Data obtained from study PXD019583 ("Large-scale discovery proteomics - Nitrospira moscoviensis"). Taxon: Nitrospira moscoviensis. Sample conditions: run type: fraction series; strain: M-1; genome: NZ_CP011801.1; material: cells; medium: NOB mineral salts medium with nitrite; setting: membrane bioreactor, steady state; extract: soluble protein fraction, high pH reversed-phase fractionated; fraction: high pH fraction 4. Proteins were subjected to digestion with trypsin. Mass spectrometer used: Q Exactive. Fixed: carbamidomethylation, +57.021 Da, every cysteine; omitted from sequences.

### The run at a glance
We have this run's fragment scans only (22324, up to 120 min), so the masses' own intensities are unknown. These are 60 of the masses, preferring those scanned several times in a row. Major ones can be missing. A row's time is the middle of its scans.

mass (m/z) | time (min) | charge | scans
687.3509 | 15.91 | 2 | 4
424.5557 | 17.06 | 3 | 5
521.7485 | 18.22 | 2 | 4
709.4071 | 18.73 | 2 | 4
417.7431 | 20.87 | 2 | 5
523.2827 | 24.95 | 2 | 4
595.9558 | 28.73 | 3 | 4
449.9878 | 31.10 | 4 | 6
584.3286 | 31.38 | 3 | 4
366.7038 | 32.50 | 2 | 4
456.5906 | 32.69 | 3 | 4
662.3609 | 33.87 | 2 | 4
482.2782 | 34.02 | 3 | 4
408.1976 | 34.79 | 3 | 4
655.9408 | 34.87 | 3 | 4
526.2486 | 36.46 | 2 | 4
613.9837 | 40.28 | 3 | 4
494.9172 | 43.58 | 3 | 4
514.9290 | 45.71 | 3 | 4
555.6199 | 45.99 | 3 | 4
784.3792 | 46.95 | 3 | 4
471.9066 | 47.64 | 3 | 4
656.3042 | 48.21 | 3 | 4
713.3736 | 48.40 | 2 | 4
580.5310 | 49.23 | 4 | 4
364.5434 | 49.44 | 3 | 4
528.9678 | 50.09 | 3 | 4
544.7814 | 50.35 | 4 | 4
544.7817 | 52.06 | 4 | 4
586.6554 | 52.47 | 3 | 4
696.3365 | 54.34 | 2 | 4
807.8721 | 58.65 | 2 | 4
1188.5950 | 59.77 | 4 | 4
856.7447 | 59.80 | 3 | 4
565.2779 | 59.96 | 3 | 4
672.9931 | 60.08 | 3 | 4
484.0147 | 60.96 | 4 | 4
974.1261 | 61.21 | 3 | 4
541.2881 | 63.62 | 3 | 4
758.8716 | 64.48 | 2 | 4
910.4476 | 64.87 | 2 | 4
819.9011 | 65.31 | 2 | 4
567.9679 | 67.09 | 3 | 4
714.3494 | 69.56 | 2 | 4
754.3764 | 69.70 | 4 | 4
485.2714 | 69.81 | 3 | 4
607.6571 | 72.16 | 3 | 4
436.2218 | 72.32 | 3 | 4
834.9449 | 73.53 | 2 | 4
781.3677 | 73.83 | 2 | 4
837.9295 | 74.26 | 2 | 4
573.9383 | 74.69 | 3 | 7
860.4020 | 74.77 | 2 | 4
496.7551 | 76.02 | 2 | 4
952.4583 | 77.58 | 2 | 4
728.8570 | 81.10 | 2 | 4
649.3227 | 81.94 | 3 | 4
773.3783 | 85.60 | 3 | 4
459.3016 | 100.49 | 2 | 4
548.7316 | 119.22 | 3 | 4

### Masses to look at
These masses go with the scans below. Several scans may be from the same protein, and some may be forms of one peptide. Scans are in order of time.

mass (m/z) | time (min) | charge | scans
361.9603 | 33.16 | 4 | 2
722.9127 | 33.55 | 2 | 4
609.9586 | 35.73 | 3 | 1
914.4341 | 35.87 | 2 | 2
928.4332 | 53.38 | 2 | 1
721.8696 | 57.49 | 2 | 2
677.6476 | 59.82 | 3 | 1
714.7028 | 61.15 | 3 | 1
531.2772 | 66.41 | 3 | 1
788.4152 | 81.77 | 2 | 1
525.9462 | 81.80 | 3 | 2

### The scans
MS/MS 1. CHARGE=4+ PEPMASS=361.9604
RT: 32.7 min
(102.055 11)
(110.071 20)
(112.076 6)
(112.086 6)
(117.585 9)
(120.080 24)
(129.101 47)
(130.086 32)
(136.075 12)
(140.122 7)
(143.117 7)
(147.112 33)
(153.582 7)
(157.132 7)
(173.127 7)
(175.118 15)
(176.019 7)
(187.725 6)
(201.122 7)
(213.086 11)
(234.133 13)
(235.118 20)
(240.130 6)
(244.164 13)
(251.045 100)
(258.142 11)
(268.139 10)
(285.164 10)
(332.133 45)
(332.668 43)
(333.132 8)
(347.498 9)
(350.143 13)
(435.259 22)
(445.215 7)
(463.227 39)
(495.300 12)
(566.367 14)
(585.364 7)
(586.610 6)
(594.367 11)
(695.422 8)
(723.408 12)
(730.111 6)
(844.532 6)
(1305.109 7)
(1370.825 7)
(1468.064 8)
Ranked matches:
1) HPDLIQRPIVEK (confidence 0.99)
Protein: Arsenate reductase (arsC, A0A0K2GC24)
Fragment ions: y1+ at 147.112 | y7++ at 435.259 | b2+ at 235.118 | b3+ at 350.143 | b4+ at 463.227 | y1-H2O+ at 129.101 | y1-NH3+ at 130.086 | y2-H2O+ at 258.142 | b3-H2O+ at 332.133 | b4-H2O+ at 445.215 | internal IQRP at 495.300 | internal PDLIQR at 723.408 | imm E at 102.055 | imm H at 110.071 | imm R-NH3 at 112.086

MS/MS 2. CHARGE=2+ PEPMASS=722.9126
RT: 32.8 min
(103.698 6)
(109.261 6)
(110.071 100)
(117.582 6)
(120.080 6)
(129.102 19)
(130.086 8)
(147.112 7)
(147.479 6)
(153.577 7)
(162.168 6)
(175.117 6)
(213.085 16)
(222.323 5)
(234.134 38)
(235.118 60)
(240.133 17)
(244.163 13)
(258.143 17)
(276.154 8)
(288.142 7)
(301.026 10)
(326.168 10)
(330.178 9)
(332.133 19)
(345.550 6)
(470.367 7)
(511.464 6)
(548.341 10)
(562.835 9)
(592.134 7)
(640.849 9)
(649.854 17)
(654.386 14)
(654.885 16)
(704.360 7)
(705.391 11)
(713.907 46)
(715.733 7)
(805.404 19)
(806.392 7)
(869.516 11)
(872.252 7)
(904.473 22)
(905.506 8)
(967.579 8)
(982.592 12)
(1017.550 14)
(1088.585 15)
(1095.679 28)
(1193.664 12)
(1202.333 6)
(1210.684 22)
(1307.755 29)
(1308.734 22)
Ranked matches:
1) HPDLIQRPIVEK (confidence 0.99)
Protein: Arsenate reductase (arsC, A0A0K2GC24)
Fragment ions: y1+ at 147.112 | y2+ at 276.154 | y7+ at 869.516 | y8+ at 982.592 | y9+ at 1095.679 | y9++ at 548.341 | y10+ at 1210.684 | y11+ at 1307.755 | y11++ at 654.386 | b2+ at 235.118 | b6+ at 704.360 | b11++ at 649.854 | y1-H2O+ at 129.102 | y1-NH3+ at 130.086 | y2-H2O+ at 258.143 | y10-NH3+ at 1193.664 | b3-H2O+ at 332.133 | b11-H2O++ at 640.849 | parent-H2O++ at 713.907 | internal PD at 213.085 | internal PDL at 326.168 | imm H at 110.071 | y11++ 13C at 654.885

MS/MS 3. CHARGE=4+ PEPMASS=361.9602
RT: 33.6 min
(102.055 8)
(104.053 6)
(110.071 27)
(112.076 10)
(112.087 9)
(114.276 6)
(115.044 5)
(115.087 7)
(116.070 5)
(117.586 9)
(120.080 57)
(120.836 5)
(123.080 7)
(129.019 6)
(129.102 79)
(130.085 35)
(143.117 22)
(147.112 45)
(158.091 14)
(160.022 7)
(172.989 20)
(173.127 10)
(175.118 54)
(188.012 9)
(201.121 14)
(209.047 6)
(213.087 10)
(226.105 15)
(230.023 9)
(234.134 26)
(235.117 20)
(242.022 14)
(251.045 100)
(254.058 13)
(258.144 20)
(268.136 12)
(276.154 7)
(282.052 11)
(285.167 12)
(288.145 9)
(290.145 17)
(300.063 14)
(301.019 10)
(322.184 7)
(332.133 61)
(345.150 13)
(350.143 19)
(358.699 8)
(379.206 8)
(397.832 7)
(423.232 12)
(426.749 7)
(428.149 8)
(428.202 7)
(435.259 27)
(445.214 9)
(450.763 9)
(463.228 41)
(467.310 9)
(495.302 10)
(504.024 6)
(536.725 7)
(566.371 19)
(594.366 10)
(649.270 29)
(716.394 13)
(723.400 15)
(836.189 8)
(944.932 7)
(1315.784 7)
The same precursor as scan 1. The peaks in common include scan 1's b2+, b3+, b4+, y1+ and y7++.
Ranked matches:
1) HPDLIQRPIVEK (confidence 0.99)
Protein: Arsenate reductase (arsC, A0A0K2GC24)
Fragment ions: y1+ at 147.112 | y2+ at 276.154 | y7++ at 435.259 | b2+ at 235.117 | b3+ at 350.143 | b4+ at 463.228 | y1-H2O+ at 129.102 | y1-NH3+ at 130.085 | y2-H2O+ at 258.144 | y7-NH3++ at 426.749 | b3-H2O+ at 332.133 | b4-H2O+ at 445.214 | internal IQRP at 495.302 | imm E at 102.055 | imm H at 110.071 | imm R-NH3 at 112.087

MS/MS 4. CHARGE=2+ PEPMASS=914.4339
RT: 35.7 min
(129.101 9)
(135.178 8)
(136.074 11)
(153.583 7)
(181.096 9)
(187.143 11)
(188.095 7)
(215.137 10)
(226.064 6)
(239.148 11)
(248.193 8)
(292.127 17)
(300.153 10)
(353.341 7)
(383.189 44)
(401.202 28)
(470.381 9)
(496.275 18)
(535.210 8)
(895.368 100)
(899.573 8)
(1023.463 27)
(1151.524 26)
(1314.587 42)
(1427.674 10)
Ranked matches:
1) ADITIYQKPTCTTCR (confidence 0.90)
Protein: Arsenate reductase (arsC, A0A0K2GC24)
Fragment ions: y7+ at 895.368 | y8+ at 1023.463 | y9+ at 1151.524 | y10+ at 1314.587 | y11+ at 1427.674 | b3+ at 300.153 | b4+ at 401.202 | b4-H2O+ at 383.189 | b5-H2O+ at 496.275 | internal IT-CO at 187.143 | internal IT at 215.137 | internal YQ at 292.127 | imm Y at 136.074

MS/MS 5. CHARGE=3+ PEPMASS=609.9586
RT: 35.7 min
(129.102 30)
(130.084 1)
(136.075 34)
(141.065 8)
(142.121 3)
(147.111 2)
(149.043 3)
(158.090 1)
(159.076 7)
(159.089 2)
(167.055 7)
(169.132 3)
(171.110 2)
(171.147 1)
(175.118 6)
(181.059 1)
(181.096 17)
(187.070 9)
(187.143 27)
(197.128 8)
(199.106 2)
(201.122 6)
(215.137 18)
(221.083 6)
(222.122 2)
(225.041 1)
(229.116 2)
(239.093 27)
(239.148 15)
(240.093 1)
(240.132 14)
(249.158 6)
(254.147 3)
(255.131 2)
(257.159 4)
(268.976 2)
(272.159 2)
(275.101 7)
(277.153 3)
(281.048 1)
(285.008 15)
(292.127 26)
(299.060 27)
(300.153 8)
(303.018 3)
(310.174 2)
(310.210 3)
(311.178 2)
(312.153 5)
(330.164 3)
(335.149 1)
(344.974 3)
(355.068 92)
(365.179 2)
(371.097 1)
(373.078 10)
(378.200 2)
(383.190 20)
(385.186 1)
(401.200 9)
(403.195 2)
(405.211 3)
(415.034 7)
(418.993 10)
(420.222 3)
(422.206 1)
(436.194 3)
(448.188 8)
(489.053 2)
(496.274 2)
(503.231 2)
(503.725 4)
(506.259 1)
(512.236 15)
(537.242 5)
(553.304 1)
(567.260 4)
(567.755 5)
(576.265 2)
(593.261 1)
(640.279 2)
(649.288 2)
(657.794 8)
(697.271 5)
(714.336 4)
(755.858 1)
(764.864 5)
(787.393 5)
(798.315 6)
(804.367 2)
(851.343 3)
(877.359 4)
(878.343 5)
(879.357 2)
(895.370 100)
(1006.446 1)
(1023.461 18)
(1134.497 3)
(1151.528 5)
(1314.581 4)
The same neutral mass as scan 4, in a different charge state and at about the same time. Shared peaks include scan 4's b3+, b4+, y7+, y8+, y9+ and y10+.
Ranked matches:
1) ADITIYQKPTCTTCR (confidence 0.99)
Protein: Arsenate reductase (arsC, A0A0K2GC24)
Fragment ions: y1+ at 175.118 | y2+ at 335.149 | y3+ at 436.194 | y4+ at 537.242 | y5+ at 697.271 | y6+ at 798.315 | y7+ at 895.370 | y7++ at 448.188 | y8+ at 1023.461 | y8++ at 512.236 | y9+ at 1151.528 | y9++ at 576.265 | y10+ at 1314.581 | y10++ at 657.794 | y11++ at 714.336 | y12++ at 764.864 | b2+ at 187.070 | b3+ at 300.153 | b4+ at 401.200 | y1-NH3+ at 158.090 | y7-H2O+ at 877.359 | y7-NH3+ at 878.343 | y8-NH3+ at 1006.446 | y8-H2O++ at 503.231 | y8-NH3++ at 503.725 | y9-NH3+ at 1134.497 | y9-H2O++ at 567.260 | y9-NH3++ at 567.755 | y10-NH3++ at 649.288 | y12-H2O++ at 755.858 | b4-H2O+ at 383.190 | b5-H2O+ at 496.274 | b7-H2O+ at 787.393 | a2+ at 159.076 | a3+ at 272.159 | internal PT-CO at 171.110 | internal PT-H2O at 181.096 | internal IT-CO at 187.143 | internal IT-H2O at 197.128 | internal PT at 199.106 | internal DI-CO at 201.122 | internal IT at 215.137 | internal DI at 229.116 | internal IY-CO at 249.158 | internal QK at 257.159 | internal IY at 277.153 | internal YQ at 292.127 | internal DIT-H2O at 312.153 | internal DIT at 330.164 | internal TIY at 378.200 | internal IYQ at 405.211 | internal YQK at 420.222 | internal TIYQ at 506.259 | imm Y at 136.075

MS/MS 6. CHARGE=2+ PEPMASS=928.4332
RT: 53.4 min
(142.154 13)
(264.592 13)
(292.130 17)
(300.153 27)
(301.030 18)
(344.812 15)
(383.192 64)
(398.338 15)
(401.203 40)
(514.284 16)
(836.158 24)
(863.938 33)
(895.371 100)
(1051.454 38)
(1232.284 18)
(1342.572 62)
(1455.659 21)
Ranked matches:
1) ADITIYQK[Formyl]PTCTTCR (confidence 0.40)
Protein: Arsenate reductase (arsC, A0A0K2GC24), if the peptide is right
Fragment ions: y7+ at 895.371 | y8+ at 1051.454 | y10+ at 1342.572 | y11+ at 1455.659 | b3+ at 300.153 | b4+ at 401.203 | b5+ at 514.284 | b4-H2O+ at 383.192 | internal YQ at 292.130

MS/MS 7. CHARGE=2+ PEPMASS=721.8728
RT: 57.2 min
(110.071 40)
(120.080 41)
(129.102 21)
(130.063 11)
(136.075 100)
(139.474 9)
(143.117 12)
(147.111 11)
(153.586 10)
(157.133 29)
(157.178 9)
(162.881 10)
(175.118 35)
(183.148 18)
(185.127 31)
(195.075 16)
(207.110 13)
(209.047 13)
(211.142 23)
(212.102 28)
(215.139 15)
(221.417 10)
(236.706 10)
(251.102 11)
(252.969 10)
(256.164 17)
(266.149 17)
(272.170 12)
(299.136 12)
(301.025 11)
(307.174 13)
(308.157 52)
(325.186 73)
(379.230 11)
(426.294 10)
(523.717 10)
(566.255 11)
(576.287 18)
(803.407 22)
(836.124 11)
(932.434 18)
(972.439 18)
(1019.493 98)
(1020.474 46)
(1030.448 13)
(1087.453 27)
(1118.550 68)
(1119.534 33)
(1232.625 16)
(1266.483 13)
Ranked matches:
1) NPIVSENLCGLAR (confidence 0.99)
Protein: Adenylosuccinate lyase (purB, A0A0K2G9V1)
Fragment ions: y1+ at 175.118 | y5+ at 576.287 | y7+ at 803.407 | y9+ at 1019.493 | y10+ at 1118.550 | b2+ at 212.102 | b3+ at 325.186 | b2-NH3+ at 195.075 | b3-H2O+ at 307.174 | b3-NH3+ at 308.157

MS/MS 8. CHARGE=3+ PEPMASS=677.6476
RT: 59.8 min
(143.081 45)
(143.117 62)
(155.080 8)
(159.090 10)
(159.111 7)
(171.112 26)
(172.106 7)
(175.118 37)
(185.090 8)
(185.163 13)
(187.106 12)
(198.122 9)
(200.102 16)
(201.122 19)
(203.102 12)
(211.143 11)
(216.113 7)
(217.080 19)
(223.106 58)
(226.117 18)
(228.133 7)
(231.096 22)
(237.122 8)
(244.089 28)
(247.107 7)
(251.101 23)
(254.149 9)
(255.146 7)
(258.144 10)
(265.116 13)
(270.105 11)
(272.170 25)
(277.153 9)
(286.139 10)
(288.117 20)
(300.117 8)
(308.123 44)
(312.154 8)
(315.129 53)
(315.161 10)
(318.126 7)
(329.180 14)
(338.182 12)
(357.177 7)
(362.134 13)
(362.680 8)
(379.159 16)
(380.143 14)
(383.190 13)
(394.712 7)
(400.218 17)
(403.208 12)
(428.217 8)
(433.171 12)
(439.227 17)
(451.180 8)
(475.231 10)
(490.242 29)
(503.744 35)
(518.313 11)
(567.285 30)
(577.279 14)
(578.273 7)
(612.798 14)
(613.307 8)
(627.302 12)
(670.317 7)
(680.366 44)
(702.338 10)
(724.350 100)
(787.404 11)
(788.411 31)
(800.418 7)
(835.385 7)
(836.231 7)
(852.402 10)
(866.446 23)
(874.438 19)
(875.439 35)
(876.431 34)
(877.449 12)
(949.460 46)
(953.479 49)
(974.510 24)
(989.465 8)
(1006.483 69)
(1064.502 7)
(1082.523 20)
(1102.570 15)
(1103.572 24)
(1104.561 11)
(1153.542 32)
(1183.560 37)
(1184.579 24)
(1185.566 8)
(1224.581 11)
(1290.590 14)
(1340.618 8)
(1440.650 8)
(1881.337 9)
Ranked matches:
1) AAGDIYTDAFGPQPHSMPR (confidence 0.99)
Protein: N-ethylmaleimide reductase (nemA, A0A0K2G676)
Fragment ions: y1+ at 175.118 | y2+ at 272.170 | y3+ at 403.208 | y4+ at 490.242 | y5+ at 627.302 | y6+ at 724.350 | y6++ at 362.680 | y7+ at 852.402 | y8+ at 949.460 | y8++ at 475.231 | y9+ at 1006.483 | y9++ at 503.744 | y10+ at 1153.542 | y10++ at 577.279 | y11+ at 1224.581 | y11++ at 612.798 | y12++ at 670.317 | y13+ at 1440.650 | b2+ at 143.081 | b3+ at 200.102 | b4+ at 315.129 | b5+ at 428.217 | y2-NH3+ at 255.146 | y7-NH3+ at 835.385 | y9-NH3+ at 989.465 | a3+ at 172.106 | a5+ at 400.218 | internal AGD at 244.089 | internal TDA-H2O at 270.105 | internal GDI at 286.139 | internal TDA at 288.117 | internal AGDI at 357.177 | internal YTD-H2O at 362.134 | internal YTD at 380.143 | internal YTDA at 451.180
Probable co-eluting peptide: SYGAVSPGDLVMR, 2+, precursor 676.33. Ions: b2+ at 251.101 | b3+ at 308.123 | b4+ at 379.159 | y7+ at 787.404 | y8+ at 874.438

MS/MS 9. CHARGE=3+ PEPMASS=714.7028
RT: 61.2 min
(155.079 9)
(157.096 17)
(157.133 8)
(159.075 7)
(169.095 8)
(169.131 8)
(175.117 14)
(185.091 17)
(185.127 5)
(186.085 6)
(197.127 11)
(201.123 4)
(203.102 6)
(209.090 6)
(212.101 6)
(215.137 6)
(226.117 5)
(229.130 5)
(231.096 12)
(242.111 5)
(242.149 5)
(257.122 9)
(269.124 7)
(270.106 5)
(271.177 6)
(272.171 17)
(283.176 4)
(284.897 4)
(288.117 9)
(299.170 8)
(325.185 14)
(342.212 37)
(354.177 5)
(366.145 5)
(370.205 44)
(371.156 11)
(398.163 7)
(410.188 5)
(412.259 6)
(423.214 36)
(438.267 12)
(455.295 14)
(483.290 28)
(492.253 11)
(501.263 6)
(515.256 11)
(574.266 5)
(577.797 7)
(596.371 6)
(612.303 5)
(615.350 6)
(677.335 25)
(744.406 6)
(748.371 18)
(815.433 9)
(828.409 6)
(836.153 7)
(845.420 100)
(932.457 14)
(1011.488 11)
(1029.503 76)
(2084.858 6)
Ranked matches:
1) AGAGLIITEGTQPSPAGQGYPR picked at isotope +1 (confidence 0.99)
Protein: N-ethylmaleimide reductase (nemA, A0A0K2G676)
Fragment ions: y1+ at 175.117 | y2+ at 272.171 | y4+ at 492.253 | y6+ at 677.335 | y7+ at 748.371 | y8+ at 845.420 | y8++ at 423.214 | y9+ at 932.457 | y10+ at 1029.503 | y10++ at 515.256 | b4+ at 257.122 | b5+ at 370.205 | b6+ at 483.290 | b7+ at 596.371 | y10-H2O+ at 1011.488 | a4+ at 229.130 | a5+ at 342.212 | a6+ at 455.295 | internal PS-CO at 157.096 | internal GT at 159.075 | internal PA at 169.095 | internal PS at 185.091 | internal GQ at 186.085 | internal IT-H2O at 197.127 | internal TE-CO at 203.102 | internal IT at 215.137 | internal QP at 226.117 | internal TE at 231.096 | internal AGL at 242.149 | internal TEG-H2O at 270.106 | internal TEG at 288.117 | internal GAGL at 299.170 | internal PAGQ at 354.177

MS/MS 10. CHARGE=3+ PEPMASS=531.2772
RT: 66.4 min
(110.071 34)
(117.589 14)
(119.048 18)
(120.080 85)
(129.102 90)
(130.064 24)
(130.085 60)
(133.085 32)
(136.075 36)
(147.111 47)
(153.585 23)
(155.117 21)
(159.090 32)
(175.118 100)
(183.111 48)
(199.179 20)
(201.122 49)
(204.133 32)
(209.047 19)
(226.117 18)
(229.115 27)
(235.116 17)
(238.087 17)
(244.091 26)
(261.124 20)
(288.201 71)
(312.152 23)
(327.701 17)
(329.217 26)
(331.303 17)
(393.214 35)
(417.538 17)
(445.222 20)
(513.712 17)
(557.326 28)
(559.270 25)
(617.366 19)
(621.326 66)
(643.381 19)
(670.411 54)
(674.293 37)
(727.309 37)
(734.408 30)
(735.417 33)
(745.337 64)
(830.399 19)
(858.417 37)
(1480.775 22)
Ranked matches:
1) KDLSDDALLDLM[Oxidation]VK (confidence 0.99)
Protein: Arsenate reductase (arsC, A0A0K2GC24)
Fragment ions: y1+ at 147.111 | y3+ at 393.214 | y5+ at 621.326 | y6+ at 734.408 | b5+ at 559.270 | b6+ at 674.293 | b7+ at 745.337 | b8+ at 858.417 | y1-H2O+ at 129.102 | y1-NH3+ at 130.085 | y5-CH4SO+ at 557.326 | y6-CH4SO+ at 670.411 | b2-H2O+ at 226.117 | a3+ at 329.217

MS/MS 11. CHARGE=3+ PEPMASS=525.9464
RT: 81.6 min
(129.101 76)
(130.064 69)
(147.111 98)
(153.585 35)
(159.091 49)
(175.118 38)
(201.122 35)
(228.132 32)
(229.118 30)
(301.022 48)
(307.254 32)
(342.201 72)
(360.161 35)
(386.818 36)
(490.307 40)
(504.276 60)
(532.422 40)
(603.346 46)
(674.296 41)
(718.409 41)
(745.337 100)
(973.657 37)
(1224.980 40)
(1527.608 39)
Relative to scan 10, this peptide measures about 15.99 Da lighter. Shared peaks include that scan's b6+, b7+ and y1+. Moved by the same mass: that scan's y6+ to 718.409.
Ranked matches:
1) KDLSDDALLDLMVK (confidence 0.90)
Protein: Arsenate reductase (arsC, A0A0K2GC24)
Fragment ions: y1+ at 147.111 | y4+ at 490.307 | y6+ at 718.409 | b6+ at 674.296 | b7+ at 745.337 | y1-H2O+ at 129.101 | internal LLD at 342.201

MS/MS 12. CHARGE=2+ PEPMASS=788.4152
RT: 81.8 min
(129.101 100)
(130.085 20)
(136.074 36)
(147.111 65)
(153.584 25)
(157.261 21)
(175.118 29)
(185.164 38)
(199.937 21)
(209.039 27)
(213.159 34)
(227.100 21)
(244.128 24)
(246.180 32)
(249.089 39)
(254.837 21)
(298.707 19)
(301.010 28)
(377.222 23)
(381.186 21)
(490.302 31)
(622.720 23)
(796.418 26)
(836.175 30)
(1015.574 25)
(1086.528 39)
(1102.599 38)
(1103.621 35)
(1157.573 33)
Ranked matches:
1) KDLSDDALLDLMVK (confidence 0.90)
Protein: Arsenate reductase (arsC, A0A0K2GC24)
Fragment ions: y1+ at 147.111 | y2+ at 246.180 | y3+ at 377.222 | y4+ at 490.302 | b2+ at 244.128 | b10+ at 1086.528 | y1-H2O+ at 129.101 | y1-NH3+ at 130.085 | b2-NH3+ at 227.100

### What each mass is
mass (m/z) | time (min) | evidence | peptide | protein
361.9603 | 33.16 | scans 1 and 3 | HPDLIQRPIVEK | arsC
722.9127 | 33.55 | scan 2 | HPDLIQRPIVEK | arsC
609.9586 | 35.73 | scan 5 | ADITIYQKPTCTTCR | arsC
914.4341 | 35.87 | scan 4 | ADITIYQKPTCTTCR | arsC
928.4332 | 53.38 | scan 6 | ADITIYQK[Formyl]PTCTTCR (only a guess) | arsC, if the peptide is right
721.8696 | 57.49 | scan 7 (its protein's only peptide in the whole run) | NPIVSENLCGLAR | purB (rests on one peptide)
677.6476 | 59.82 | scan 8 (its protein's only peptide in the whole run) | AAGDIYTDAFGPQPHSMPR | nemA (rests on one peptide)
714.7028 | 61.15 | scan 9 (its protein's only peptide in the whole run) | AGAGLIITEGTQPSPAGQGYPR picked at isotope +1 | nemA (rests on one peptide)
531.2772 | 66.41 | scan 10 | KDLSDDALLDLM[Oxidation]VK | arsC
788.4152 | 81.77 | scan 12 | KDLSDDALLDLMVK | arsC
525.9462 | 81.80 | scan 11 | KDLSDDALLDLMVK | arsC

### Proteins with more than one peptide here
- Scans 1, 2, 3, 4, 5, 10, 11 and 12: 3 peptides of Arsenate reductase (arsC, A0A0K2GC24). These scans cover residues 2-16 and 74-99 of its 116 residues. Scan 6 may belong here too.
- Scans 8 and 9: 2 peptides of N-ethylmaleimide reductase (nemA, A0A0K2G676). These scans cover residues 49-70 and 127-145 of its 363 residues.